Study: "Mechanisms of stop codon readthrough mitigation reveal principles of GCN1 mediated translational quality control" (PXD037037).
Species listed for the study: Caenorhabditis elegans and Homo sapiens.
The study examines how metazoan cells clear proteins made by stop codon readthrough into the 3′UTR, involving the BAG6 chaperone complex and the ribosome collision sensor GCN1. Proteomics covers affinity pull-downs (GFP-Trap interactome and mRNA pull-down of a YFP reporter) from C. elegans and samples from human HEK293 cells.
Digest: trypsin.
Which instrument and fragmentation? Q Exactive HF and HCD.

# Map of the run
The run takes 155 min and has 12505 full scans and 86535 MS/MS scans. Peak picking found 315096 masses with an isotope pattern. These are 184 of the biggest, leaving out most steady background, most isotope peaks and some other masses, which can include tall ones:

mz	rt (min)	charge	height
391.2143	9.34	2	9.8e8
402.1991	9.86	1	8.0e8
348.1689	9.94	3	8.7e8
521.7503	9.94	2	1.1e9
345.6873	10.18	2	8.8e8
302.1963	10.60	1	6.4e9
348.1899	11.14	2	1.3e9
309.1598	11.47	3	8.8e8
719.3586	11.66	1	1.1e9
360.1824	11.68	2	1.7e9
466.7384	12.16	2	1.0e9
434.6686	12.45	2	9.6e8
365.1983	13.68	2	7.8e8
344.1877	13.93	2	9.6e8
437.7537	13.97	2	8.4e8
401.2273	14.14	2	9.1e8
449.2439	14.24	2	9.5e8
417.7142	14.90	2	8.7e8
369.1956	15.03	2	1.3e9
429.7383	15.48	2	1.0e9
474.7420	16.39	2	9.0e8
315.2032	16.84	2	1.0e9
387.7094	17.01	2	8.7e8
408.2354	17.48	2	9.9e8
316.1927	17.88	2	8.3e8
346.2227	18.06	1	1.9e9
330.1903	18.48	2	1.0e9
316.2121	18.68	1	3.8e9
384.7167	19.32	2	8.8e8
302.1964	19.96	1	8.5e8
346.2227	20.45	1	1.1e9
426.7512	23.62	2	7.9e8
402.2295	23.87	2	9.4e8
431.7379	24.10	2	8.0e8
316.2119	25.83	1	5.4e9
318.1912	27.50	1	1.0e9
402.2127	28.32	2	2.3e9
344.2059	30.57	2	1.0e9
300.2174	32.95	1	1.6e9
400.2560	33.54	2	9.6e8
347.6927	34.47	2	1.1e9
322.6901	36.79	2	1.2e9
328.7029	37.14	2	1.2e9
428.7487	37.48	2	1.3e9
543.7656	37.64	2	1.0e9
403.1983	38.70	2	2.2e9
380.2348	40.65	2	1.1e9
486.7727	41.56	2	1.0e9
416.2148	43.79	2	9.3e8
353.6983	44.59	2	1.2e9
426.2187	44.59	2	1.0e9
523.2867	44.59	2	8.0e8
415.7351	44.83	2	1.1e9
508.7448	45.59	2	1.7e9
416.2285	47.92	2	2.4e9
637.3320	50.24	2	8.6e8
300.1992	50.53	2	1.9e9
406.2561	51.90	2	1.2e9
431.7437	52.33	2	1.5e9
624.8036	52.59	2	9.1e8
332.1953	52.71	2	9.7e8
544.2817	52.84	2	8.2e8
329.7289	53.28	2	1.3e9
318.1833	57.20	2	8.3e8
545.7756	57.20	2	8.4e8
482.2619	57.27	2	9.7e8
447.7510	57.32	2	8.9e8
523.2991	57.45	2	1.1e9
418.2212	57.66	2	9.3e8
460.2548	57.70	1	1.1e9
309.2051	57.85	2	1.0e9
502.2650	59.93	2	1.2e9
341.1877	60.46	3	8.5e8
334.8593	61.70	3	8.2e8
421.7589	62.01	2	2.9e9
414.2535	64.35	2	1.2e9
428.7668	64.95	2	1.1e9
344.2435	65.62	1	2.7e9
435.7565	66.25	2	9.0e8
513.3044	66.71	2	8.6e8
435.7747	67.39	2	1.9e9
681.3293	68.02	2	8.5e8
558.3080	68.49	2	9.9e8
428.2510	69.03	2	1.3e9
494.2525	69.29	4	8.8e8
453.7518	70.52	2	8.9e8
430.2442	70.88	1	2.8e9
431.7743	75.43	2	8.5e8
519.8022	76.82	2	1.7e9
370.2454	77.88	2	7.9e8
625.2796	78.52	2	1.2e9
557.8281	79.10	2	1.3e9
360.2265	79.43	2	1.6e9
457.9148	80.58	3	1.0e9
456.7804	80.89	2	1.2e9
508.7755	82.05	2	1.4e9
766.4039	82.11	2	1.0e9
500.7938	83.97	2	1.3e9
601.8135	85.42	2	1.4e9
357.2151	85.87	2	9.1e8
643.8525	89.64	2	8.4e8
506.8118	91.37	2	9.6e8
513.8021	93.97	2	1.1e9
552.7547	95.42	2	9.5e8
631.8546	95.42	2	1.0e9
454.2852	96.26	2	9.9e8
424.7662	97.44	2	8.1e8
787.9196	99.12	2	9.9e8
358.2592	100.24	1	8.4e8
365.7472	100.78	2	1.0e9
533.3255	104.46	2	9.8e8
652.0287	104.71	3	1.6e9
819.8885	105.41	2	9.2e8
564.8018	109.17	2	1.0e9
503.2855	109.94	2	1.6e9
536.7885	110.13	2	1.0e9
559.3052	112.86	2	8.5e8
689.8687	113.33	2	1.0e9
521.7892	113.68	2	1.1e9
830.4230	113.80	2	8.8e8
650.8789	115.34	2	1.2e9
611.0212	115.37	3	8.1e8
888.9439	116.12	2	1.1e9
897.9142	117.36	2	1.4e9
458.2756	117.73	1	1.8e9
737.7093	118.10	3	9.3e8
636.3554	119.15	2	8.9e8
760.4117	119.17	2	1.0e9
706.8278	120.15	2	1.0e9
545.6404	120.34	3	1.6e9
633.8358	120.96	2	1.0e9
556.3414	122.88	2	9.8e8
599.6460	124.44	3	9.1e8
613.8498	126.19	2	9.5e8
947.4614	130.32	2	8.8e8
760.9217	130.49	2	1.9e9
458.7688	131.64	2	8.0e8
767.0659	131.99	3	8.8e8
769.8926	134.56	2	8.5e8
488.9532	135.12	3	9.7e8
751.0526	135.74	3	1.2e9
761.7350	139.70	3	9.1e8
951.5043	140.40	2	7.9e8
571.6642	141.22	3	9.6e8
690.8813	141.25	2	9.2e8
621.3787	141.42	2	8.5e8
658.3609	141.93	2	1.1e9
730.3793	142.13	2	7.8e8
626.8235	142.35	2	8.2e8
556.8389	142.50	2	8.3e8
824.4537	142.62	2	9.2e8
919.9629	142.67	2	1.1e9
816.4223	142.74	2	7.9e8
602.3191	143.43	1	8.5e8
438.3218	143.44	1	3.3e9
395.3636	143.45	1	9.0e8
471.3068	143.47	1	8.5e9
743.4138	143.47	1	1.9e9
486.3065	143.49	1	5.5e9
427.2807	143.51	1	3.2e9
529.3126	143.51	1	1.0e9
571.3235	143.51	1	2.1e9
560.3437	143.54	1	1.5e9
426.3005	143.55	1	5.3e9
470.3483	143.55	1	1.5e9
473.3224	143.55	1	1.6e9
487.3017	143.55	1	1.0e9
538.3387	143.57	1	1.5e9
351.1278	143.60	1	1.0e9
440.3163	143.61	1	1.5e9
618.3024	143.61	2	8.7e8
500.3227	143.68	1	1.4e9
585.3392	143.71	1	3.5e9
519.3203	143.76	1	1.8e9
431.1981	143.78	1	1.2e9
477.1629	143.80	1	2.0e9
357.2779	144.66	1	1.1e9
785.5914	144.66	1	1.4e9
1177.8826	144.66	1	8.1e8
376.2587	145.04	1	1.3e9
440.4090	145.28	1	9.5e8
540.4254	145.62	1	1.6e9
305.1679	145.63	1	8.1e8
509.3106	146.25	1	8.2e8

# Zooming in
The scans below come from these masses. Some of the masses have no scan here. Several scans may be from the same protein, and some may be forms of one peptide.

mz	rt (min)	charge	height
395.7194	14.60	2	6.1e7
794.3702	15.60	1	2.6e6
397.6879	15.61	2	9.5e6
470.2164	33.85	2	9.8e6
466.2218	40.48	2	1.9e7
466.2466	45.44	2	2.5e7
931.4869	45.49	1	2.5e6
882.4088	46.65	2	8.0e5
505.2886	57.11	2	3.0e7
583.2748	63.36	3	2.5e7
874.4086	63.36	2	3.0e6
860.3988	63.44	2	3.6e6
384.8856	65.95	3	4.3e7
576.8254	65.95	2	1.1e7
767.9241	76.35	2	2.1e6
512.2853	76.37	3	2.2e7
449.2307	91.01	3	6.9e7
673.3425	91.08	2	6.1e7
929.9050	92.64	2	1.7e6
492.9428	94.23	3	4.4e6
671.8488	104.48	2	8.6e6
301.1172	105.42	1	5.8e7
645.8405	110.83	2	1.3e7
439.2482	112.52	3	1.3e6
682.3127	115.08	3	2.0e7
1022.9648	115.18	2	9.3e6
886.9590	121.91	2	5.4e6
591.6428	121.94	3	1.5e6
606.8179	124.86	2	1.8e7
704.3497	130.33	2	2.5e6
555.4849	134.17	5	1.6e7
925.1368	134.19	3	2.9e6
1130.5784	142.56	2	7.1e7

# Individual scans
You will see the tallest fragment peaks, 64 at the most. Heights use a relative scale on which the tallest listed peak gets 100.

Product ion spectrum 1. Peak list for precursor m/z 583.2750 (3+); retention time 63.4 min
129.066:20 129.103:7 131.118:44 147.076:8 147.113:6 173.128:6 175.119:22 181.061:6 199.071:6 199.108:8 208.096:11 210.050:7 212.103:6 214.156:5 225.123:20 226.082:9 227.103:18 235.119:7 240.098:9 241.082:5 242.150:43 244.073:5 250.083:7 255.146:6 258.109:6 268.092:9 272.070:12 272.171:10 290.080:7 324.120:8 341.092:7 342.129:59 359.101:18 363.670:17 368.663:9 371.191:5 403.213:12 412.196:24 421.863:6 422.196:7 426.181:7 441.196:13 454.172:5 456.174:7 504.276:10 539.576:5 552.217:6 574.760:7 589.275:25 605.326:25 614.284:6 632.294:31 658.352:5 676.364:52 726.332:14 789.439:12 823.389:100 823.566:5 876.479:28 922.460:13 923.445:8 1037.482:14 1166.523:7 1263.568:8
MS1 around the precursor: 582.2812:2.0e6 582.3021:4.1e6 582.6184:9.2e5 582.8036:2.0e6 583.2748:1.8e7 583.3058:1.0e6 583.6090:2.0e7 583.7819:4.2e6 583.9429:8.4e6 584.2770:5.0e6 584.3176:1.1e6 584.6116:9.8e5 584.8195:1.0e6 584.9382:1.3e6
Marked peaks: 175.119 -> y1 +R, 272.171 -> y2 +P, 403.213 -> y3 +M, 589.275 -> y5 +GE, 726.332 -> y6 +H, 363.670 -> y6^2, 823.389 -> y7 +P, 412.196 -> y7^2, 922.460 -> y8 +V, 1037.482 -> y9 +D, 1166.523 -> y10 +E, 1263.568 -> y11 +P, 632.294 -> y11^2, 242.150 -> b2 +LQ, 371.191 -> b3 +E, 255.146 -> y2-NH3, 574.760 -> y10-H2O^2, 225.123 -> b2-NH3, 214.156 -> a2, 199.108 -> int. PE-CO, 212.103 -> int. NP, 227.103 -> int. PE, 235.119 -> int. PH, 240.098 -> int. QE-H2O, 258.109 -> int. QE, 324.120 -> int. PED-H2O, 342.129 -> int. PED, 441.196 -> int. PEDV, 456.174 -> int. NPED
Leading candidate: LQENPEDVPHGEMPR
Chance of being right: 99%
Protein: DNA replication licensing factor mcm-5 (mcm-5, Q21902)

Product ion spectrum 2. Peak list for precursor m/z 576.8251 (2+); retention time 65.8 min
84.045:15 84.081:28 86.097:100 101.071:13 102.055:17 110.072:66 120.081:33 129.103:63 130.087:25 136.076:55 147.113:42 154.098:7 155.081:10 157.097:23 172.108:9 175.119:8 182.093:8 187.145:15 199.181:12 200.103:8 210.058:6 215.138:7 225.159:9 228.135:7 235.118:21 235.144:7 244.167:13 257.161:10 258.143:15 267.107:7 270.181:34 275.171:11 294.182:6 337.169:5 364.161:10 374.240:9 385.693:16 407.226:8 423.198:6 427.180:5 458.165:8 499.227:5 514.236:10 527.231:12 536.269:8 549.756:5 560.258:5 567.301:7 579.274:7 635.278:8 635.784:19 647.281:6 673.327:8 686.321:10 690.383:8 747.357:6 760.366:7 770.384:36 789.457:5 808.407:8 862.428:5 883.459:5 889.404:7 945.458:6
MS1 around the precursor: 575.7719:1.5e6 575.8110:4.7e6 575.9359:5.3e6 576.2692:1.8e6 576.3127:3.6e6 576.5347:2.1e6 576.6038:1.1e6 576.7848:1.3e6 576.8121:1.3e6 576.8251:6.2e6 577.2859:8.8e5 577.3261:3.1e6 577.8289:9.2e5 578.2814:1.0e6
Marked peaks: 147.113 -> y1 +K, 244.167 -> y2 +P, 407.226 -> y3 +Y, 536.269 -> y4 +E, 673.327 -> y5 +H, 337.169 -> y5^2, 770.384 -> y6 +P, 385.693 -> y6^2, 883.459 -> y7 +L, 157.097 -> b2 +GV, 270.181 -> b3 +L, 130.087 -> y1-NH3, 129.103 -> a2, 235.118 -> int. PH, 267.107 -> int. HE, 364.161 -> int. PHE, 84.045 -> imm E-H2O, 84.081 -> imm K-NH3, 86.097 -> imm L/I, 102.055 -> imm E, 110.072 -> imm H, 136.076 -> imm Y
Leading candidate: GVLLPHEYPK
Chance of being right: 99%
Protein: Probable phytanoyl-CoA dioxygenase (ZK550.6, O62515)

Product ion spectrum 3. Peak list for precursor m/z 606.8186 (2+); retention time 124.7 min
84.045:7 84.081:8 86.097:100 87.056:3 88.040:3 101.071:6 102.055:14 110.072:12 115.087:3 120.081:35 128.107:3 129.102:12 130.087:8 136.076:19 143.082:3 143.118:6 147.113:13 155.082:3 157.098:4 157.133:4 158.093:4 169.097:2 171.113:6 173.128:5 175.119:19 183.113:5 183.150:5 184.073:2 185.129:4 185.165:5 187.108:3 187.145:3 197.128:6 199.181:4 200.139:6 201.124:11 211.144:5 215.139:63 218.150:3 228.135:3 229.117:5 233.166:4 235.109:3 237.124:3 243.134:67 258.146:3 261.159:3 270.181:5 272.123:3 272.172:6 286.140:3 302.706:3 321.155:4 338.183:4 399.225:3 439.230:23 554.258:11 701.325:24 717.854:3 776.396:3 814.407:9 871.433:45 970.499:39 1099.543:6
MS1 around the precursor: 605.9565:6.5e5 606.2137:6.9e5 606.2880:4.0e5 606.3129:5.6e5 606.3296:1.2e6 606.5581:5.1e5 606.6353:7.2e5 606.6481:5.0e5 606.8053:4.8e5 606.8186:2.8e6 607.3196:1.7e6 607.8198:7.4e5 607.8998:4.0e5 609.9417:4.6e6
Marked peaks: 175.119 -> y1 +R, 338.183 -> y2 +Y, 439.230 -> y3 +T, 554.258 -> y4 +D, 701.325 -> y5 +F, 814.407 -> y6 +L, 871.433 -> y7 +G, 970.499 -> y8 +V, 1099.543 -> y9 +E, 243.134 -> b2 +LE, 399.225 -> b4 +VG, 158.093 -> y1-NH3, 321.155 -> y2-NH3, 215.139 -> a2, 129.102 -> int. VG-CO, 143.118 -> int. GL-CO, 157.098 -> int. VG, 171.113 -> int. GL, 201.124 -> int. EV-CO, 229.117 -> int. EV, 233.166 -> int. LF-CO, 261.159 -> int. LF, 270.181 -> int. VGL, 286.140 -> int. EVG, 84.045 -> imm E-H2O, 86.097 -> imm L/I, 88.040 -> imm D, 102.055 -> imm E, 120.081 -> imm F, 136.076 -> imm Y
Leading candidate: LEVGLFDTYR
Chance of being right: 99%
Protein: Proliferating cell nuclear antigen (pcn-1, O02115)

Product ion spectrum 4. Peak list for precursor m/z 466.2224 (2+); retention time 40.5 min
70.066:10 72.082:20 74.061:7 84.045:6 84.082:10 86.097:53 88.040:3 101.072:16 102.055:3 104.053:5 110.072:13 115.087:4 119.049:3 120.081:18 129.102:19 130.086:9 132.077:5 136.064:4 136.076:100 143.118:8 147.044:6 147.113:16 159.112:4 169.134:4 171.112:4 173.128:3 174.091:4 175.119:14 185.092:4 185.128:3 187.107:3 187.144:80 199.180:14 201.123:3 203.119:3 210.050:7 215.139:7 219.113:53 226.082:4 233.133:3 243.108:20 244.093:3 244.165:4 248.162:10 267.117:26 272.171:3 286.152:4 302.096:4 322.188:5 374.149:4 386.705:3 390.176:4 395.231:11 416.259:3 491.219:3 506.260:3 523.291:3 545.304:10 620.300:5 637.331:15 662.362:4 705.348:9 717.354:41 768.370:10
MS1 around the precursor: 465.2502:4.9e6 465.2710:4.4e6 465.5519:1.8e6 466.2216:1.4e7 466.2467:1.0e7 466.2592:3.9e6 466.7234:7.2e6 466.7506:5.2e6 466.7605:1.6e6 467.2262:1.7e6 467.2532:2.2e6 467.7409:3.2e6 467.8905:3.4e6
Marked peaks: 147.113 -> y1 +K, 248.162 -> y2 +T, 395.231 -> y3 +F, 523.291 -> y4 +Q, 637.331 -> y5 +N, 768.370 -> y6 +M, 129.102 -> y1-H2O, 130.086 -> y1-NH3, 506.260 -> y4-NH3, 620.300 -> y5-NH3, 267.117 -> a2, 374.149 -> int. MNQ, 390.176 -> int. NQF, 74.061 -> imm T, 84.045 -> imm Q-NH3, 84.082 -> imm K-NH3, 101.072 -> imm Q, 104.053 -> imm M, 120.081 -> imm F, 136.076 -> imm Y
Leading candidate: YMNQFTK
Chance of being right: 99%
Protein: Proliferating cell nuclear antigen (pcn-1, O02115)

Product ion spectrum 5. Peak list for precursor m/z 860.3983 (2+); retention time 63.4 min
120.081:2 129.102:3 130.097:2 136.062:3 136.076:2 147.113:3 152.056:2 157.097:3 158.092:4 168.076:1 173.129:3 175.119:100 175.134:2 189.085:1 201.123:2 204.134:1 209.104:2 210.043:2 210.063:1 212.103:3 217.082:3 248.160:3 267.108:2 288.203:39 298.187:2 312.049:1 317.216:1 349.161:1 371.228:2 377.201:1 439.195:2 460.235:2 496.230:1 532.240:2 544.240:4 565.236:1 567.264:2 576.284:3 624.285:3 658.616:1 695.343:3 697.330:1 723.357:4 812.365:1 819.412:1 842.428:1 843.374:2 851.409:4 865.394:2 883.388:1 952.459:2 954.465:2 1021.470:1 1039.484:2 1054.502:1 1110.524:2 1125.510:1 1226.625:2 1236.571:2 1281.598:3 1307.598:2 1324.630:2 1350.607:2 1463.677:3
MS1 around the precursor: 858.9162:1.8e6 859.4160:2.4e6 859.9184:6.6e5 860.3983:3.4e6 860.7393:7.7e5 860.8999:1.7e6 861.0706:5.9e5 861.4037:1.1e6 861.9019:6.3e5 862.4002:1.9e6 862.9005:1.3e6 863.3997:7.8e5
Marked peaks: 175.119 -> y1 +R, 288.203 -> y2 +L, 439.195 -> y3 +C(triox), 157.097 -> b2 +GV, 576.284 -> b6, 723.357 -> b7 +F, 851.409 -> b8 +Q, 952.459 -> b9 +T, 1039.484 -> b10 +S, 1110.524 -> b11 +A, 1281.598 -> b13 +GN, 158.092 -> y1-NH3, 1021.470 -> b10-H2O, 129.102 -> a2, 189.085 -> int. TS, 212.103 -> int. PN, 349.161 -> int. PNH, 496.230 -> int. PNHF, 624.285 -> int. PNHFQ, 120.081 -> imm F
Leading candidate: GVAPNHFQTSAGNC(triox)LR
Chance of being right: 85%
Protein: Small ribosomal subunit protein eS19 (rps-19, O18650)

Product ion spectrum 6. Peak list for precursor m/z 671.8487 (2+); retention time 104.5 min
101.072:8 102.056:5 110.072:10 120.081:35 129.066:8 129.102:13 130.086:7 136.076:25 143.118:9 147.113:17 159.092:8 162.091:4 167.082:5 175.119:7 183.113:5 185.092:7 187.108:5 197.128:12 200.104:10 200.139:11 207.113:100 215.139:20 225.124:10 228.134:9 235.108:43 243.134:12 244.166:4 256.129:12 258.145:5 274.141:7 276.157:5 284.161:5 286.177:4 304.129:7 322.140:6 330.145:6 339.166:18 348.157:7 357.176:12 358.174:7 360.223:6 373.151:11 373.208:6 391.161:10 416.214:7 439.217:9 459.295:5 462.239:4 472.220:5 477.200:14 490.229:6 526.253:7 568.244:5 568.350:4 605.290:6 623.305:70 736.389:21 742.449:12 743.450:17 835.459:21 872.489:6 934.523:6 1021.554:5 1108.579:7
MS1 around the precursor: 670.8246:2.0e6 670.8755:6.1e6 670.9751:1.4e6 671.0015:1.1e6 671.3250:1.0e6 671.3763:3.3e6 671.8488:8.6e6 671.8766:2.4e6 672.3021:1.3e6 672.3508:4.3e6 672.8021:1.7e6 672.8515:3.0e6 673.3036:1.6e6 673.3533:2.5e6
Marked peaks: 147.113 -> y1 +K, 276.157 -> y2 +E, 439.217 -> y3 +Y, 526.253 -> y4 +S, 623.305 -> y5 +P, 736.389 -> y6 +L, 835.459 -> y7 +V, 934.523 -> y8 +V, 1021.554 -> y9 +S, 1108.579 -> y10 +S, 235.108 -> b2 +SF, 322.140 -> b3 +S, 129.102 -> y1-H2O, 130.086 -> y1-NH3, 258.145 -> y2-H2O, 605.290 -> y5-H2O, 304.129 -> b3-H2O, 391.161 -> b4-H2O, 490.229 -> b5-H2O, 207.113 -> a2, 167.082 -> int. PS-H2O, 185.092 -> int. PS, 187.108 -> int. SV, 256.129 -> int. SSV-H2O, 274.141 -> int. SSV, 286.177 -> int. SVV, 330.145 -> int. PSY-H2O, 348.157 -> int. PSY, 373.208 -> int. SSVV, 477.200 -> int. PSYE, 102.056 -> imm E, 120.081 -> imm F, 136.076 -> imm Y
Leading candidate: SFSSVVLPSYEK
Chance of being right: 99%
Protein: CUB domain-containing protein (C47D12.5, Q18665)
Probably co-isolated: ELNIEPSVVNVK, 2+, precursor 670.88. Ions: 243.134 -> b2, 357.176 -> b3, 360.223 -> y3, 459.295 -> y4, 742.449 -> y7

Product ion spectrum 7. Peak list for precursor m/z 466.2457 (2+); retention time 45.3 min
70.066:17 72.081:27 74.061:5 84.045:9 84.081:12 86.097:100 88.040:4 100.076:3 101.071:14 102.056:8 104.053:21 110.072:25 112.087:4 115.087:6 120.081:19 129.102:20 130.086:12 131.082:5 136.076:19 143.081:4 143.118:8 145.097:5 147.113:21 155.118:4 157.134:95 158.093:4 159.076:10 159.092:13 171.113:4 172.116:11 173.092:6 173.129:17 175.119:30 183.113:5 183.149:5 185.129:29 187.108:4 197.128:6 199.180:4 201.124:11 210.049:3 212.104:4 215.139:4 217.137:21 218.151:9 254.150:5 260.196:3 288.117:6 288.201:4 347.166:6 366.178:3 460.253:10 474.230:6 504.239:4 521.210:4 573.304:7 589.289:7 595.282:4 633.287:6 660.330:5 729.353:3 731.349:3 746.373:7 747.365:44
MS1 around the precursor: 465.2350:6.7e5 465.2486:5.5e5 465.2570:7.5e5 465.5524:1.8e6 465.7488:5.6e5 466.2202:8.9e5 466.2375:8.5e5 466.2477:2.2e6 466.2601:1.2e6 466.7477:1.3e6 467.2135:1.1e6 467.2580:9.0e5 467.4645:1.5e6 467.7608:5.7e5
Marked peaks: 175.119 -> y1 +R, 347.166 -> y3 +GD, 460.253 -> y4 +L, 589.289 -> y5 +E, 660.330 -> y6 +A, 747.365 -> y7 +S, 185.129 -> b2 +AI, 158.093 -> y1-NH3, 729.353 -> y7-H2O, 254.150 -> b3-H2O, 157.134 -> a2, 131.082 -> int. SA-CO, 143.118 -> int. LG-CO, 159.076 -> int. SA, 171.113 -> int. LG, 173.129 -> int. IS-CO, 183.113 -> int. IS-H2O, 201.124 -> int. IS, 288.117 -> int. SAE, 84.045 -> imm E-H2O, 86.097 -> imm L/I, 88.040 -> imm D, 102.056 -> imm E, 112.087 -> imm R-NH3
Leading candidate: AISAELGDR
Chance of being right: 99%
Protein: Splicing factor U2AF 35 kDa subunit (uaf-2, Q9U2U0)

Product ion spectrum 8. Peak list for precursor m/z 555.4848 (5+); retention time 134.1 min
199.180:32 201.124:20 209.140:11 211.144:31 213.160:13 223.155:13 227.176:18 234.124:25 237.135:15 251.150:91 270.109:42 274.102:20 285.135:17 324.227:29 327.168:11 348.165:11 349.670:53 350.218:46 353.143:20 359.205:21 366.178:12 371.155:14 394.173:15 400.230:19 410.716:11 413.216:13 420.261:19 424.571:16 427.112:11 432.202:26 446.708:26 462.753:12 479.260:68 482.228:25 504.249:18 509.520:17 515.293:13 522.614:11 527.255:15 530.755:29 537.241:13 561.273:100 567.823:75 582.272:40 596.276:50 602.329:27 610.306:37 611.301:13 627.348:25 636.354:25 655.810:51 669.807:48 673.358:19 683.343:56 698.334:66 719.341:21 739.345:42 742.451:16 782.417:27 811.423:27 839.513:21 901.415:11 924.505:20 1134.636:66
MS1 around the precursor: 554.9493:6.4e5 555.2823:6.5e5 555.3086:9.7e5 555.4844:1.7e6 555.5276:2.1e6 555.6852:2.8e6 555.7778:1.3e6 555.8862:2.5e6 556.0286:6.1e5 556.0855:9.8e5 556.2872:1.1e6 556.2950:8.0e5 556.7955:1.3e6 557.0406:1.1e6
Marked peaks: 504.249 -> y5, 561.273 -> y6 +G, 698.334 -> y7 +H, 349.670 -> y7^2, 811.423 -> y8 +I, 924.505 -> y9 +L, 462.753 -> y9^2, 1134.636 -> y11 +PI, 567.823 -> y11^2, 636.354 -> y12^2 +H, 424.571 -> y12^3, 522.614 -> y14^3 +FF, 251.150 -> b2 +IH, 350.218 -> b3 +V, 479.260 -> b4 +E, 610.306 -> b5 +M, 739.345 -> b6 +E, 627.348 -> y12-H2O^2, 223.155 -> a2, 199.180 -> int. IL-CO, 201.124 -> int. TV, 209.140 -> int. HV-CO, 211.144 -> int. PI, 227.176 -> int. IL, 237.135 -> int. HV, 270.109 -> int. PGD, 274.102 -> int. GDT, 285.135 -> int. FH, 324.227 -> int. PIL, 348.165 -> int. HVE-H2O, 366.178 -> int. HVE, 371.155 -> int. PGDT, 432.202 -> int. FFH
Leading candidate: IHVEMEPGDTVFFHPILIHGSGANR
Chance of being right: 99%
Protein: Probable phytanoyl-CoA dioxygenase (ZK550.6, O62515)

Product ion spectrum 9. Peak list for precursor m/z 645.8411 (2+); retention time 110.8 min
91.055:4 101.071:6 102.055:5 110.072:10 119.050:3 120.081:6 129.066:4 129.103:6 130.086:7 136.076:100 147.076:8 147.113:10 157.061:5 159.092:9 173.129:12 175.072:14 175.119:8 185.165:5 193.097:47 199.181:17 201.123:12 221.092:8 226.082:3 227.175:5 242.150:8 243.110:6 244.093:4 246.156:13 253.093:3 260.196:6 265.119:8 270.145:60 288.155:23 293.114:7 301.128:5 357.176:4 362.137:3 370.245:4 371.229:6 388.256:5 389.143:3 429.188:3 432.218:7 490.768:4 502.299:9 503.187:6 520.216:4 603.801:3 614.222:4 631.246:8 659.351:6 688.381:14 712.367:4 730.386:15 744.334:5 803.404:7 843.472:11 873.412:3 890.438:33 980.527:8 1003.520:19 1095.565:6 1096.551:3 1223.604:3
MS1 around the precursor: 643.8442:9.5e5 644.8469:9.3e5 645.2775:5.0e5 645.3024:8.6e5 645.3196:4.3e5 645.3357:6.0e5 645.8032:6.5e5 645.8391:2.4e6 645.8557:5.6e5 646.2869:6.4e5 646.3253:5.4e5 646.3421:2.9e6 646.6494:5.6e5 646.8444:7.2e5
Marked peaks: 147.113 -> y1 +K, 260.196 -> y2 +I, 388.256 -> y3 +Q, 502.299 -> y4 +N, 688.381 -> y5 +W, 803.404 -> y6 +D, 890.438 -> y7 +S, 1003.520 -> y8 +I, 175.072 -> b2 +SS, 288.155 -> b3 +I, 129.103 -> y1-H2O, 130.086 -> y1-NH3, 370.245 -> y3-H2O, 371.229 -> y3-NH3, 873.412 -> y7-NH3, 157.061 -> b2-H2O, 270.145 -> b3-H2O, 147.076 -> a2, 389.143 -> int. SDW, 429.188 -> int. WNQ, 503.187 -> int. SDWN, 101.071 -> imm Q, 159.092 -> imm W
Leading candidate: SSIISDWNQIK
Chance of being right: 99%
Protein: CUB_2 domain-containing protein (CELE_Y47H9C.1, Q9XWE2)
Probably co-isolated: GYYESLQDHLANIGEAR, 3+, precursor 645.98. Ions: 175.119 -> y1, 221.092 -> b2, 246.156 -> y2, 432.218 -> y4, 659.351 -> y6, 730.386 -> y7, 843.472 -> y8, 980.527 -> y9

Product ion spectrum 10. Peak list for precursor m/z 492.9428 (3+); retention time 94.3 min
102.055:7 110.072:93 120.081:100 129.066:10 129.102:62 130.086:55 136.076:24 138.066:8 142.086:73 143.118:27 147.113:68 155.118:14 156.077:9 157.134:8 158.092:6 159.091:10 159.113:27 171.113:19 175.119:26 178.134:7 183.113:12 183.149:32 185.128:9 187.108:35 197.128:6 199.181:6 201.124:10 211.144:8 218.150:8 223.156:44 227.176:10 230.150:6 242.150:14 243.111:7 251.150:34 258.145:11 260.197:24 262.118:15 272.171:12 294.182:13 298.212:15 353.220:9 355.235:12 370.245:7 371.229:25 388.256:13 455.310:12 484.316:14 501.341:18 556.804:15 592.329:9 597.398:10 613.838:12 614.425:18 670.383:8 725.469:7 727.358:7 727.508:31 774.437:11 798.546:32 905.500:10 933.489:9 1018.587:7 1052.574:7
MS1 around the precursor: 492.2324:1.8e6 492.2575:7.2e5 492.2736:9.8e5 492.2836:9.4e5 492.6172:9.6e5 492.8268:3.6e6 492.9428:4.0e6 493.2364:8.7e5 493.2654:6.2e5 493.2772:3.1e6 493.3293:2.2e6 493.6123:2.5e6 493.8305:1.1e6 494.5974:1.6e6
Marked peaks: 147.113 -> y1 +K, 294.182 -> y2 +F, 183.113 -> y3^2 +A, 613.838 -> y11^2, 670.383 -> y12^2 +L, 251.150 -> b2 +HL, 556.804 -> b10^2, 592.329 -> b11^2 +A, 129.102 -> y1-H2O, 130.086 -> y1-NH3, 223.156 -> a2, 242.150 -> int. AGI, 110.072 -> imm H, 120.081 -> imm F, 136.076 -> imm Y
Leading candidate: HLYFRPAGIGAFK
Chance of being right: 90%
Protein: Small ribosomal subunit protein eS19 (rps-19, O18650)

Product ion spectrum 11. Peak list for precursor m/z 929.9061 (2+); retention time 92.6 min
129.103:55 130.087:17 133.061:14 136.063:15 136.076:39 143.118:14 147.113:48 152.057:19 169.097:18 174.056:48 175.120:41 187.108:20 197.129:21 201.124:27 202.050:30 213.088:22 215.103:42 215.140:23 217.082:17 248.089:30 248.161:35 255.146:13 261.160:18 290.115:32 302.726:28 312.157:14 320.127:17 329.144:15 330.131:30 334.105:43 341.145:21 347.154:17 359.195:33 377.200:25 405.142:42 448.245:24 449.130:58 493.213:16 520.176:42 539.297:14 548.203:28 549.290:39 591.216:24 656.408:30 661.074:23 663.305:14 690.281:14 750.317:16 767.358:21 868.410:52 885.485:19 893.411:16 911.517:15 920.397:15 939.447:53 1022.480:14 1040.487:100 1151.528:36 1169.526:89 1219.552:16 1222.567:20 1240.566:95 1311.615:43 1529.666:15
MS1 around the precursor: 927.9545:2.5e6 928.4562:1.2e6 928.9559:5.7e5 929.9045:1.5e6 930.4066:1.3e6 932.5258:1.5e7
Marked peaks: -
Leading candidate: none found

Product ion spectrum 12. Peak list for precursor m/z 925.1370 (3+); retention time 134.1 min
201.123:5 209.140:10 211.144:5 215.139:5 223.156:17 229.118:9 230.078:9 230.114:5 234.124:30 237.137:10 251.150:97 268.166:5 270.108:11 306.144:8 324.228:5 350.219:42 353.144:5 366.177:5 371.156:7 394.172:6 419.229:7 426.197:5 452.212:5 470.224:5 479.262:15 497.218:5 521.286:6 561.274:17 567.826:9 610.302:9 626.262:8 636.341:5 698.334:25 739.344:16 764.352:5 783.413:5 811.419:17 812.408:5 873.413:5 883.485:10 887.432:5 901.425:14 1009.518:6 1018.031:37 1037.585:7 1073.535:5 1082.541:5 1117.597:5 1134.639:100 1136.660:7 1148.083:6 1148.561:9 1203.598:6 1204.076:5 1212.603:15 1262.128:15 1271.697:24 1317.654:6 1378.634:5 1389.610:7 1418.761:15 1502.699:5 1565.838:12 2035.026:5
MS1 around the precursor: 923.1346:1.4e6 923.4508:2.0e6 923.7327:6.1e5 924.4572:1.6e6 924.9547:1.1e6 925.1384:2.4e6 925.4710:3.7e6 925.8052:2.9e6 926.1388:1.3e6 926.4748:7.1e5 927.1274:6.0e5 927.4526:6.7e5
The same neutral mass as scan 8, at another charge and at about the same time. Shared peaks include that scan's b4, b5, b6, y6, y7, y8, y11 and y11^2.
Marked peaks: 561.274 -> y6, 698.334 -> y7 +H, 811.419 -> y8 +I, 1037.585 -> y10 +IL, 1134.639 -> y11 +P, 567.826 -> y11^2, 1271.697 -> y12 +H, 1418.761 -> y13 +F, 1565.838 -> y14 +F, 883.485 -> y16^2 +TV, 1018.031 -> y19^2 +PGD, 1212.603 -> y22^2 +EME, 1262.128 -> y23^2 +V, 251.150 -> b2 +IH, 350.219 -> b3 +V, 479.262 -> b4 +E, 610.302 -> b5 +M, 739.344 -> b6 +E, 1502.699 -> b13, 1009.518 -> y19-NH3^2, 1203.598 -> y22-H2O^2, 1204.076 -> y22-NH3^2, 223.156 -> a2, 201.123 -> int. TV, 209.140 -> int. HV-CO, 211.144 -> int. PI, 229.118 -> int. VE, 237.137 -> int. HV, 270.108 -> int. PGD, 324.228 -> int. PIL, 366.177 -> int. HVE, 371.156 -> int. PGDT, 470.224 -> int. PGDTV, 497.218 -> int. HVEM
Leading candidate: IHVEMEPGDTVFFHPILIHGSGANR
Chance of being right: 99%
Protein: Probable phytanoyl-CoA dioxygenase (ZK550.6, O62515)

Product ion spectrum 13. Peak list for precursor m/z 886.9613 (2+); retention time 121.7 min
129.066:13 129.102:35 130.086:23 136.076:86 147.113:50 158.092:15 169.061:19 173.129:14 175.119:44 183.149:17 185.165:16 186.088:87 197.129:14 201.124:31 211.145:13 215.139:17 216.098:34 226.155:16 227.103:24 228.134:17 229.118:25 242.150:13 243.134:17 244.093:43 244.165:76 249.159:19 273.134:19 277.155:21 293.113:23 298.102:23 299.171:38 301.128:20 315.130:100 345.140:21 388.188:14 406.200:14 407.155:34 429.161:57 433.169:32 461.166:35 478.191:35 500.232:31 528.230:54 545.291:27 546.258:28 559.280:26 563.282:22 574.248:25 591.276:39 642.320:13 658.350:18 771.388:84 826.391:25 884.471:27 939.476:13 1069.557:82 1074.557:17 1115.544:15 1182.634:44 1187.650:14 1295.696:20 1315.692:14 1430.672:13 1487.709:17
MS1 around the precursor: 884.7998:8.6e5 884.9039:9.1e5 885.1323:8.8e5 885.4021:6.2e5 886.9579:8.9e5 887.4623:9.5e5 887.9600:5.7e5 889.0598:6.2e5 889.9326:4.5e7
Marked peaks: 147.113 -> y1 +K, 244.165 -> y2 +P, 545.291 -> y5 +SDV, 771.388 -> y7 +PE, 884.471 -> y8 +L, 1069.557 -> y10 +GQ, 1182.634 -> y11 +I, 186.088 -> b2 +AN, 315.130 -> b3 +E, 478.191 -> b4 +Y, 591.276 -> b5 +L, 1430.672 -> b13, 129.102 -> y1-H2O, 130.086 -> y1-NH3, 226.155 -> y2-H2O, 169.061 -> b2-NH3, 298.102 -> b3-NH3, 461.166 -> b4-NH3, 574.248 -> b5-NH3, 158.092 -> a2, 563.282 -> a5, 183.149 -> int. LP-CO, 197.129 -> int. VP, 211.145 -> int. LP, 216.098 -> int. NE-CO, 227.103 -> int. PE, 242.150 -> int. QL, 244.093 -> int. NE, 249.159 -> int. YL-CO, 277.155 -> int. YL, 293.113 -> int. EY, 299.171 -> int. IGQ, 388.188 -> int. EYL-H2O, 406.200 -> int. EYL, 407.155 -> int. NEY, 429.161 -> int. PESD, 528.230 -> int. PESDV, 136.076 -> imm Y
Leading candidate: ANEYLIGQLPESDVPK
Chance of being right: 99%
Protein: Cytochrome b5 heme-binding domain-containing protein (cytb-5.2, O01816)

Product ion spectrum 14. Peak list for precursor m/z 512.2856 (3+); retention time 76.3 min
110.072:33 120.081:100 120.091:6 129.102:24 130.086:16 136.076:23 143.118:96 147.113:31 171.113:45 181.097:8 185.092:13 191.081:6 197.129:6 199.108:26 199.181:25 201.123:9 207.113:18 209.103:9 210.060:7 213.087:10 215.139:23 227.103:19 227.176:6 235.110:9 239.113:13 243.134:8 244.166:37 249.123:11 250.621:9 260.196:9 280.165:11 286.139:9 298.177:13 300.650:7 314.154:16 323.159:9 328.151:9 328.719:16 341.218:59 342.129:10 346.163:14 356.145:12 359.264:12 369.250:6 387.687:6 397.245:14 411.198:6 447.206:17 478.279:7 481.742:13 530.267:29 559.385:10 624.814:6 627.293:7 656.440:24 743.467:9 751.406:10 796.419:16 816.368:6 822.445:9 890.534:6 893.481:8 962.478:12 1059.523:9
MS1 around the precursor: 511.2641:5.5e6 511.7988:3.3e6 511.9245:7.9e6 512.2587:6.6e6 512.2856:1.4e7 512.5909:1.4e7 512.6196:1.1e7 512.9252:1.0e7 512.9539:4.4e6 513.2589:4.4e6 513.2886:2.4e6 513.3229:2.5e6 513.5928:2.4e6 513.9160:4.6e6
Marked peaks: 147.113 -> y1 +K, 260.196 -> y2 +L, 359.264 -> y3 +V, 559.385 -> y5 +TV, 656.440 -> y6 +P, 328.719 -> y6^2, 743.467 -> y7 +S, 890.534 -> y8 +F, 209.103 -> b2 +AH, 346.163 -> b3 +H, 447.206 -> b4 +T, 323.159 -> b6^2 +PT, 129.102 -> y1-H2O, 130.086 -> y1-NH3, 328.151 -> b3-H2O, 627.293 -> b6-H2O, 314.154 -> b6-H2O^2, 387.687 -> b7-H2O^2, 280.165 -> int. PTV-H2O, 298.177 -> int. PTV, 397.245 -> int. PTVV, 110.072 -> imm H, 120.081 -> imm F
Leading candidate: AHHTPTFSPTVVLK
Chance of being right: 99%
Protein: Splicing factor U2AF 35 kDa subunit (uaf-2, Q9U2U0)
Probably co-isolated: GLDPEEAASSVHPPK, 3+, precursor 511.92. Ions: 171.113 -> b2, 244.166 -> y2, 286.139 -> b3, 341.218 -> y3, 478.279 -> y4, 751.406 -> y7, 822.445 -> y8, 893.481 -> y9

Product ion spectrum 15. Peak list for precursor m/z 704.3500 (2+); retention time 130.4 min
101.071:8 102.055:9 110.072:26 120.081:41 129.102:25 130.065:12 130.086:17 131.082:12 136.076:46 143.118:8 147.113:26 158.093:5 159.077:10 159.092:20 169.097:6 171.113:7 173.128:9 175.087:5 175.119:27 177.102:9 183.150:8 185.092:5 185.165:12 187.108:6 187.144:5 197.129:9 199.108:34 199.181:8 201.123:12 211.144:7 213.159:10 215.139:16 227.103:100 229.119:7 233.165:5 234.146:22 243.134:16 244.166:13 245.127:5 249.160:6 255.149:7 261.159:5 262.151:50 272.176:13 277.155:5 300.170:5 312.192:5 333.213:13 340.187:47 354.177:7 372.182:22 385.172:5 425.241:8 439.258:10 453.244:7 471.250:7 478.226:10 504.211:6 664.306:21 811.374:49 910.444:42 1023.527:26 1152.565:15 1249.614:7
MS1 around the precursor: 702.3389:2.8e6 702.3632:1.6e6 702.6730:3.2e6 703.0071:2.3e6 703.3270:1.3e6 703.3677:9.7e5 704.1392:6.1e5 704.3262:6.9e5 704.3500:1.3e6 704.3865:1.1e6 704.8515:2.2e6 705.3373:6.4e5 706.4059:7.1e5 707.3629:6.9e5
Marked peaks: 175.119 -> y1 +R, 262.151 -> y2 +S, 478.226 -> y4 +TD, 664.306 -> y5 +W, 811.374 -> y6 +F, 910.444 -> y7 +V, 1023.527 -> y8 +I, 1152.565 -> y9 +E, 1249.614 -> y10 +P, 159.077 -> b2 +SA, 385.172 -> b4 +PE, 158.093 -> y1-NH3, 245.127 -> y2-NH3, 131.082 -> a2, 340.187 -> int. PEI, 439.258 -> int. PEIV, 102.055 -> imm E, 120.081 -> imm F, 159.092 -> imm W
Leading candidate: SAPEIVFWTDSR
Chance of being right: 99%
Protein: Zwei Ig domain protein zig-4 (zig-4, G5ECB1)

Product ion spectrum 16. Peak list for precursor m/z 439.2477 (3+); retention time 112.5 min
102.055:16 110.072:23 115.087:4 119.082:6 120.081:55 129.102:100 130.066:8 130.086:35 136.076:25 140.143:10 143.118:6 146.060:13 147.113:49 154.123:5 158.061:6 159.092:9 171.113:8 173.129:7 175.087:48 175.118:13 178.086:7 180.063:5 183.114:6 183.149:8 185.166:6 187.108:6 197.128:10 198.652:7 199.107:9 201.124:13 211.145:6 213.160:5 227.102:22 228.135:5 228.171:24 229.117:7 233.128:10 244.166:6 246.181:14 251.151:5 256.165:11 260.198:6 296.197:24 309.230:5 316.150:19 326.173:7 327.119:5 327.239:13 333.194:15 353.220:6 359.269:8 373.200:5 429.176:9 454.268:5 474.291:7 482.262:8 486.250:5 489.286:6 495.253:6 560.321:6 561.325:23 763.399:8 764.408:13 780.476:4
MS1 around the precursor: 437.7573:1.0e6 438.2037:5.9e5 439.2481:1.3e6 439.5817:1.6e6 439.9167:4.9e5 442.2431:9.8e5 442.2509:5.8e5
Marked peaks: 147.113 -> y1 +K, 246.181 -> y2 +V, 359.269 -> y3 +L, 474.291 -> y4 +D, 561.325 -> y5 +S, 763.399 -> y6 +W(ox), 495.253 -> y8^2 +PE, 228.171 -> b2 +VK, 327.239 -> b3 +V, 129.102 -> y1-H2O, 130.086 -> y1-NH3, 373.200 -> y6-H2O^2, 486.250 -> y8-H2O^2, 211.145 -> b2-NH3, 309.230 -> b3-H2O, 316.150 -> int. SDL, 326.173 -> int. VPE, 429.176 -> int. PEW(ox), 454.268 -> int. KVPE, 102.055 -> imm E, 159.092 -> imm W
Leading candidate: VKVPEW(ox)SDLVK
Chance of being right: 85%
Protein: Small ribosomal subunit protein eS19 (rps-19, O18650)

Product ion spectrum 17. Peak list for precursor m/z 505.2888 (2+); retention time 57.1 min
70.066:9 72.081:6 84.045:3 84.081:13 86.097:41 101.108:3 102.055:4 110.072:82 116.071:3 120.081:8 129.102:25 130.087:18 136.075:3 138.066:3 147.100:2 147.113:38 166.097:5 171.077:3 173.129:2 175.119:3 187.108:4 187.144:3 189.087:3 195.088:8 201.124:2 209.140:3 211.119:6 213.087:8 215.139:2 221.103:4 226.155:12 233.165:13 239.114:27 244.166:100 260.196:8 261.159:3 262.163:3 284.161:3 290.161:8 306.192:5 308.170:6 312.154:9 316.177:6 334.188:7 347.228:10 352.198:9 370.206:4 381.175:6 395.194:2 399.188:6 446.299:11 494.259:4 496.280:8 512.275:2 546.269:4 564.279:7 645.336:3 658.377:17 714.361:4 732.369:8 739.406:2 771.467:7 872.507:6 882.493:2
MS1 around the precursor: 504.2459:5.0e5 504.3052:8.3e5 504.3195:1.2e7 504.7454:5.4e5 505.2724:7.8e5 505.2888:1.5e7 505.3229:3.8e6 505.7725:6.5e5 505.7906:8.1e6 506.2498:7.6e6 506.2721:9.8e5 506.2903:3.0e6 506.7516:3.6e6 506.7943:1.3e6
Marked peaks: 147.113 -> y1 +K, 260.196 -> y2 +I, 347.228 -> y3 +S, 446.299 -> y4 +V, 658.377 -> y6 +PD, 771.467 -> y7 +I, 872.507 -> y8 +T, 239.114 -> b2 +HT, 352.198 -> b3 +I, 564.279 -> b5 +PD, 129.102 -> y1-H2O, 130.087 -> y1-NH3, 215.139 -> y4-NH3^2, 221.103 -> b2-H2O, 334.188 -> b3-H2O, 546.269 -> b5-H2O, 645.336 -> b6-H2O, 732.369 -> b7-H2O, 211.119 -> a2, 496.280 -> precursor-H2O^2, 173.129 -> int. SI-CO, 187.108 -> int. VS, 201.124 -> int. SI, 213.087 -> int. PD, 312.154 -> int. PDV, 399.188 -> int. PDVS, 512.275 -> int. PDVSI, 70.066 -> imm P, 72.081 -> imm V, 84.081 -> imm K-NH3, 86.097 -> imm L/I, 101.108 -> imm K, 110.072 -> imm H
Leading candidate: HTIPDVSIK
Chance of being right: 99%
Protein: DNA replication licensing factor mcm-5 (mcm-5, Q21902)

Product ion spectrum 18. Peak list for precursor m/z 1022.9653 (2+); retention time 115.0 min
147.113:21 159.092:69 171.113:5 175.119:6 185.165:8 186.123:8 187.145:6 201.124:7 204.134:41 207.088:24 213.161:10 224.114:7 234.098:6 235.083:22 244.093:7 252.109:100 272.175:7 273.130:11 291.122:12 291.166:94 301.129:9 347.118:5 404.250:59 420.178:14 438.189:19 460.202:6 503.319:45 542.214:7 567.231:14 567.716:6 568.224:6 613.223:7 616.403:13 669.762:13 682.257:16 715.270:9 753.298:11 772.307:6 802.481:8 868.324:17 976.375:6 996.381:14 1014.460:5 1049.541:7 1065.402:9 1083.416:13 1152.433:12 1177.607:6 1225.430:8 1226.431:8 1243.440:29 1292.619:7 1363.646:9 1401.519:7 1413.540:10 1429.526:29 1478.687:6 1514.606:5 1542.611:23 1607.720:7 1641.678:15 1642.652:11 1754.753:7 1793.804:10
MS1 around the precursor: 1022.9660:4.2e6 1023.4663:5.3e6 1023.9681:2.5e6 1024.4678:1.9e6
Marked peaks: 147.113 -> y1 +K, 204.134 -> y2 +G, 291.166 -> y3 +S, 404.250 -> y4 +I, 503.319 -> y5 +V, 616.403 -> y6 +I, 802.481 -> y7 +W, 1049.541 -> y9 +SC(cam), 1177.607 -> y10 +Q, 1292.619 -> y11 +D, 1478.687 -> y13 +DA, 1607.720 -> y14 +E, 1793.804 -> y15 +W, 252.109 -> b2 +HN, 438.189 -> b3 +W, 567.231 -> b4 +E, 682.257 -> b5 +D, 753.298 -> b6 +A, 868.324 -> b7 +D, 996.381 -> b8 +Q, 1083.416 -> b9 +S, 542.214 -> b9^2, 1243.440 -> b10 +C(cam), 1429.526 -> b11 +W, 715.270 -> b11^2, 1542.611 -> b12 +I, 1641.678 -> b13 +V, 1754.753 -> b14 +I, 186.123 -> y2-H2O, 234.098 -> b2-H2O, 235.083 -> b2-NH3, 420.178 -> b3-H2O, 1065.402 -> b9-H2O, 1225.430 -> b10-H2O, 1226.431 -> b10-NH3, 613.223 -> b10-H2O^2, 224.114 -> a2, 1401.519 -> a11, 1514.606 -> a12, 1014.460 -> precursor-NH3^2, 185.165 -> int. IV-CO, 201.124 -> int. IS, 213.161 -> int. IV, 244.093 -> int. DQ, 301.129 -> int. NW, 347.118 -> int. C(cam)W, 460.202 -> int. C(cam)WI, 159.092 -> imm W
Leading candidate: HNWEDADQSC(cam)WIVISGK
Chance of being right: 99%
Protein: Cytochrome b5 heme-binding domain-containing protein (cytb-5.2, O01816)

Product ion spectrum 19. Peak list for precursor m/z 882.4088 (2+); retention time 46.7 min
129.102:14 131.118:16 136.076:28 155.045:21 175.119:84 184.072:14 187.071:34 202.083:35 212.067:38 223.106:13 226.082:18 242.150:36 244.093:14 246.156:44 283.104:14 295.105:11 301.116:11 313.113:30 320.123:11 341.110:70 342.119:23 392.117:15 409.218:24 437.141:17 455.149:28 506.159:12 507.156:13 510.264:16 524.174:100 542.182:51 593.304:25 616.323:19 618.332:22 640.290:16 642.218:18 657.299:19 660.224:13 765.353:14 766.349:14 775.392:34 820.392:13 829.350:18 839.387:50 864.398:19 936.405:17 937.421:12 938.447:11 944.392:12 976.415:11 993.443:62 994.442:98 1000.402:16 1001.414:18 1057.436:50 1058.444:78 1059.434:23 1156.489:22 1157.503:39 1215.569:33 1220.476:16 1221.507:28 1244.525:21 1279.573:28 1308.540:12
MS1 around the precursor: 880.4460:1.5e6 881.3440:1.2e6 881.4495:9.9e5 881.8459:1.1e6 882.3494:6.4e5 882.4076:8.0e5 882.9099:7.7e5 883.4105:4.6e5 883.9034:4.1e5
Against scan 1, this peptide measures about 16.00 Da heavier. The peaks in common include that scan's b2 and y1. Moved by the same mass, divided by the ion's charge: scan 1's y7 to 839.387, y8 to 938.447, y11 to 1279.573, y11^2 to 640.290.
Marked peaks: 175.119 -> y1 +R, 839.387 -> y7, 938.447 -> y8 +V, 1279.573 -> y11 +PED, 640.290 -> y11^2, 242.150 -> b2 +LQ, 1215.569 -> y11-CH4SO
Leading candidate: LQENPEDVPHGEM(ox)PR
Chance of being right: 90%
Protein: DNA replication licensing factor mcm-5 (mcm-5, Q21902)

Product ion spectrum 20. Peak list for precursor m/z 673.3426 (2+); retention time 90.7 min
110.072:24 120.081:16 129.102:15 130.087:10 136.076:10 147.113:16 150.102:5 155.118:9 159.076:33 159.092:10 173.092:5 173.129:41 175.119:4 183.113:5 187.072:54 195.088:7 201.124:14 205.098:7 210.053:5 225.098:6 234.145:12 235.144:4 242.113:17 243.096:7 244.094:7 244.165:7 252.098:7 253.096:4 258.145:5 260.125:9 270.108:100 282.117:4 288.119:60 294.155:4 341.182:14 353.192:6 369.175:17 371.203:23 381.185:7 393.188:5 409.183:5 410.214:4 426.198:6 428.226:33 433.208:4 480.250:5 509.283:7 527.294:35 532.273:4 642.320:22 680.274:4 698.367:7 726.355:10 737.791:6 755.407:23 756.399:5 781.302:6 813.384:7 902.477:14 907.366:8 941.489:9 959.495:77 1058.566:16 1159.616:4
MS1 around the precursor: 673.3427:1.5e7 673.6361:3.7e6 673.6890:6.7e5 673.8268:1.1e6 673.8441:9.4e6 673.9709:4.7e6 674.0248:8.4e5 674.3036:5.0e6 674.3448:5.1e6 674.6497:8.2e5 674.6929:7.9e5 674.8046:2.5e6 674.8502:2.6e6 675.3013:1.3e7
Marked peaks: 147.113 -> y1 +K, 234.145 -> y2 +S, 371.203 -> y3 +H, 428.226 -> y4 +G, 527.294 -> y5 +V, 642.320 -> y6 +D, 755.407 -> y7 +L, 902.477 -> y8 +F, 959.495 -> y9 +G, 480.250 -> y9^2, 1058.566 -> y10 +V, 1159.616 -> y11 +T, 187.072 -> b2 +DA, 288.119 -> b3 +T, 129.102 -> y1-H2O, 130.087 -> y1-NH3, 353.192 -> y3-H2O, 410.214 -> y4-H2O, 509.283 -> y5-H2O, 941.489 -> y9-H2O, 270.108 -> b3-H2O, 369.175 -> b4-H2O, 426.198 -> b5-H2O, 159.076 -> a2, 260.125 -> a3, 173.092 -> int. AT, 173.129 -> int. TV-CO, 183.113 -> int. TV-H2O, 195.088 -> int. GH, 201.124 -> int. TV, 205.098 -> int. GF, 225.098 -> int. HS, 258.145 -> int. TVG, 294.155 -> int. VGH, 409.183 -> int. DVGH, 433.208 -> int. GFLD, 110.072 -> imm H, 120.081 -> imm F
Leading candidate: DATVGFLDVGHSK
Chance of being right: 99%
Protein: Cytochrome b5 heme-binding domain-containing protein (cytb-5.2, O01816)

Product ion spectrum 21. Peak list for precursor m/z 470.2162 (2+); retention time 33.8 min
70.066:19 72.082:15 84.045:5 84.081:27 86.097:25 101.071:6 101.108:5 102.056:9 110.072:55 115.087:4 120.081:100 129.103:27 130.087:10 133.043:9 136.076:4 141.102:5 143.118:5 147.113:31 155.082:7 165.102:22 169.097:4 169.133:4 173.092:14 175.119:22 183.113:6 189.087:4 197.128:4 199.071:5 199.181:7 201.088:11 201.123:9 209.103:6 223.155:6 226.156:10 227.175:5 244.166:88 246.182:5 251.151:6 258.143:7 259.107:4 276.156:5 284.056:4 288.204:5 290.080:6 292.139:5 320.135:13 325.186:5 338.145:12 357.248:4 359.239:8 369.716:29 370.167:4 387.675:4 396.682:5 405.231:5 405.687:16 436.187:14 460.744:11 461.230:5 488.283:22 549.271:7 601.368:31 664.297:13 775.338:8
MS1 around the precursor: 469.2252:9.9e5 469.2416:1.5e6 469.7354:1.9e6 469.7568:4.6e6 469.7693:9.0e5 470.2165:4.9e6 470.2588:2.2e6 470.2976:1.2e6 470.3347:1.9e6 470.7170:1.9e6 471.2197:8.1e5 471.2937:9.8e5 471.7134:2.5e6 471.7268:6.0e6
Marked peaks: 147.113 -> y1 +K, 276.156 -> y2 +E, 436.187 -> y3 +C(cam), 549.271 -> y4 +I, 664.297 -> y5 +D, 396.682 -> y6^2 +Q, 129.103 -> y1-H2O, 130.087 -> y1-NH3, 258.143 -> y2-H2O, 775.338 -> y6-NH3, 387.675 -> y6-H2O^2, 259.107 -> b2-NH3, 84.045 -> imm E-H2O, 84.081 -> imm K-NH3, 86.097 -> imm L/I, 101.071 -> imm Q, 101.108 -> imm K, 102.056 -> imm E, 120.081 -> imm F, 133.043 -> imm C(cam)
Leading candidate: FQDIC(cam)EK
Chance of being right: 99%
Protein: Probable phytanoyl-CoA dioxygenase (ZK550.6, O62515)

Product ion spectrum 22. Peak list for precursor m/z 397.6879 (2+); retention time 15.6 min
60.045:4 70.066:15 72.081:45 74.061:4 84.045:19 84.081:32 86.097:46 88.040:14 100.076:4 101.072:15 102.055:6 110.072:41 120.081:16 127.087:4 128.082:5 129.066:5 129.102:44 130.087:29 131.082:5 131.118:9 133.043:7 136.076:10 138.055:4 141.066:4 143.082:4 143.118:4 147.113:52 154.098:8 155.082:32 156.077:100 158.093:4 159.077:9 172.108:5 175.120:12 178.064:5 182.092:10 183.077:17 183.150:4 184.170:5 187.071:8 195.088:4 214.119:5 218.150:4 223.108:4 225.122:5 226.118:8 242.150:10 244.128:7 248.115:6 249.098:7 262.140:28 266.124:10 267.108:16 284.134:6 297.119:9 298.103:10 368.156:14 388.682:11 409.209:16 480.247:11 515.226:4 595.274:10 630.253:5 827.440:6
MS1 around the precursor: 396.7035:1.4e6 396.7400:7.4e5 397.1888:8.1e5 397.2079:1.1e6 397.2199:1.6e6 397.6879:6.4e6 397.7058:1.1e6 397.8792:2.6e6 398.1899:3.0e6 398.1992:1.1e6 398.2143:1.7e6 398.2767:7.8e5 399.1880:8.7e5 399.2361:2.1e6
Marked peaks: 147.113 -> y1 +K, 262.140 -> y2 +D, 409.209 -> y3 +F, 480.247 -> y4 +A, 595.274 -> y5 +D, 129.102 -> y1-H2O, 130.087 -> y1-NH3, 244.128 -> y2-H2O, 182.092 -> b2-H2O, 183.077 -> b2-NH3, 297.119 -> b3-H2O, 298.103 -> b3-NH3, 368.156 -> b4-H2O, 515.226 -> b5-H2O, 630.253 -> b6-H2O, 101.072 -> a1, 172.108 -> a2, 388.682 -> precursor-H2O^2, 84.045 -> imm Q-NH3, 84.081 -> imm K-NH3, 88.040 -> imm D, 120.081 -> imm F
Leading candidate: QADAFDK
Chance of being right: 99%
Protein: Splicing factor U2AF 35 kDa subunit (uaf-2, Q9U2U0)

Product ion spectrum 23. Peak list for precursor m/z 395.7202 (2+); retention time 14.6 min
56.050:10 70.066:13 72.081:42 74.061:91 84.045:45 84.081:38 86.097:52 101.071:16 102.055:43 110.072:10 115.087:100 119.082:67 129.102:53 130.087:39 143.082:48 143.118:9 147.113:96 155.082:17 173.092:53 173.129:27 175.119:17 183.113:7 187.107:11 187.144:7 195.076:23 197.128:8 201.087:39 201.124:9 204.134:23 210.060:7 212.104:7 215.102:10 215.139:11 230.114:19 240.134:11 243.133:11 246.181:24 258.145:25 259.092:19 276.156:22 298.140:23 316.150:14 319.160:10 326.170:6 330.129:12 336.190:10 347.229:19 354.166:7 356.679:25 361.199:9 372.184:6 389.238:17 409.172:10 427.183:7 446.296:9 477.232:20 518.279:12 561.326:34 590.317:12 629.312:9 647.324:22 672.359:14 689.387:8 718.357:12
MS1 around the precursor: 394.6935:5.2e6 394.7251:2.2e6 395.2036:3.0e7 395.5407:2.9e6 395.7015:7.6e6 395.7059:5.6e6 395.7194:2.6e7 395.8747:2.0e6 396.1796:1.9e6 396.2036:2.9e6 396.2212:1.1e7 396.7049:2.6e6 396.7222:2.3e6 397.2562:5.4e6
Marked peaks: 147.113 -> y1 +K, 246.181 -> y2 +V, 347.229 -> y3 +T, 446.296 -> y4 +V, 561.326 -> y5 +D, 689.387 -> y6 +Q, 230.114 -> b2 +TQ, 129.102 -> y1-H2O, 130.087 -> y1-NH3, 215.139 -> y4-NH3^2, 672.359 -> y6-NH3, 336.190 -> y6-H2O^2, 212.104 -> b2-H2O, 427.183 -> b4-NH3, 74.061 -> a1, 298.140 -> int. DVT-H2O, 316.150 -> int. DVT, 72.081 -> imm V, 84.045 -> imm Q-NH3, 84.081 -> imm K-NH3, 101.071 -> imm Q
Leading candidate: TQDVTVK
Chance of being right: 99%
Protein: Proliferating cell nuclear antigen (pcn-1, O02115)

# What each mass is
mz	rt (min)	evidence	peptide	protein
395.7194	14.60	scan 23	TQDVTVK	pcn-1
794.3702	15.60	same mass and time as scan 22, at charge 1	QADAFDK	uaf-2
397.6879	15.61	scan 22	QADAFDK	uaf-2
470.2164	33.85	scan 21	FQDIC(cam)EK	ZK550.6
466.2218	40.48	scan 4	YMNQFTK	pcn-1
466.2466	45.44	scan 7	AISAELGDR	uaf-2
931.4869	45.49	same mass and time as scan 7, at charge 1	AISAELGDR	uaf-2
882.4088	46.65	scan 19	LQENPEDVPHGEM(ox)PR	mcm-5
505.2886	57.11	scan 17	HTIPDVSIK	mcm-5
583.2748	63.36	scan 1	LQENPEDVPHGEMPR	mcm-5
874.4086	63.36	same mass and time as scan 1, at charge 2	LQENPEDVPHGEMPR	mcm-5
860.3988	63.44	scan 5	GVAPNHFQTSAGNC(triox)LR	rps-19
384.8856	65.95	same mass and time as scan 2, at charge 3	GVLLPHEYPK	ZK550.6
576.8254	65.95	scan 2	GVLLPHEYPK	ZK550.6
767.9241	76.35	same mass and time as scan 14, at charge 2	AHHTPTFSPTVVLK	uaf-2
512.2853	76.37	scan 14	AHHTPTFSPTVVLK	uaf-2
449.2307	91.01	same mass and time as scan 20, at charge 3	DATVGFLDVGHSK	cytb-5.2
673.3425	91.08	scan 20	DATVGFLDVGHSK	cytb-5.2
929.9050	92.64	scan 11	unlabelled	-
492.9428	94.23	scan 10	HLYFRPAGIGAFK	rps-19
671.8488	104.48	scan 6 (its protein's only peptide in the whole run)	SFSSVVLPSYEK	C47D12.5 (rests on one peptide)
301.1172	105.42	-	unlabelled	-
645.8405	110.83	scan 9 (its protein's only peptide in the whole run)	SSIISDWNQIK	CUB_2 domain-containing protein (Q9XWE2) (rests on one peptide)
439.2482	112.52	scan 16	VKVPEW(ox)SDLVK	rps-19
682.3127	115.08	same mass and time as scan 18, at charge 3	HNWEDADQSC(cam)WIVISGK	cytb-5.2
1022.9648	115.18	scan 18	HNWEDADQSC(cam)WIVISGK	cytb-5.2
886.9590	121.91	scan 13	ANEYLIGQLPESDVPK	cytb-5.2
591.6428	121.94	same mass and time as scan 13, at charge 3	ANEYLIGQLPESDVPK	cytb-5.2
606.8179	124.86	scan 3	LEVGLFDTYR	pcn-1
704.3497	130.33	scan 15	SAPEIVFWTDSR	zig-4
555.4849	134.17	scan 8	IHVEMEPGDTVFFHPILIHGSGANR	ZK550.6
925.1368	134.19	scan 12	IHVEMEPGDTVFFHPILIHGSGANR	ZK550.6
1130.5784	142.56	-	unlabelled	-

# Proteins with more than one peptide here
- Scans 1, 17 and 19: 2 peptides of DNA replication licensing factor mcm-5 (mcm-5, Q21902). These scans cover residues 177-185 and 230-244 of its 759 residues.
- Scans 2, 8, 12 and 21: 3 peptides of Probable phytanoyl-CoA dioxygenase (ZK550.6, O62515). These scans cover residues 48-54, 182-191 and 213-237 of its 312 residues.
- Scans 3, 4 and 23: 3 peptides of Proliferating cell nuclear antigen (pcn-1, O02115). These scans cover residues 52-61, 112-118 and 212-218 of its 263 residues.
- Scans 5, 10 and 16: 3 peptides of Small ribosomal subunit protein eS19 (rps-19, O18650). These scans cover residues 29-39, 64-76 and 86-101 of its 146 residues.
- Scans 7, 14 and 22: 3 peptides of Splicing factor U2AF 35 kDa subunit (uaf-2, Q9U2U0). These scans cover residues 44-57, 69-75 and 185-193 of its 285 residues.
- Scans 13, 18 and 20: 3 peptides of Cytochrome b5 heme-binding domain-containing protein (cytb-5.2, O01816). These scans cover residues 15-31, 56-68 and 74-89 of its 141 residues.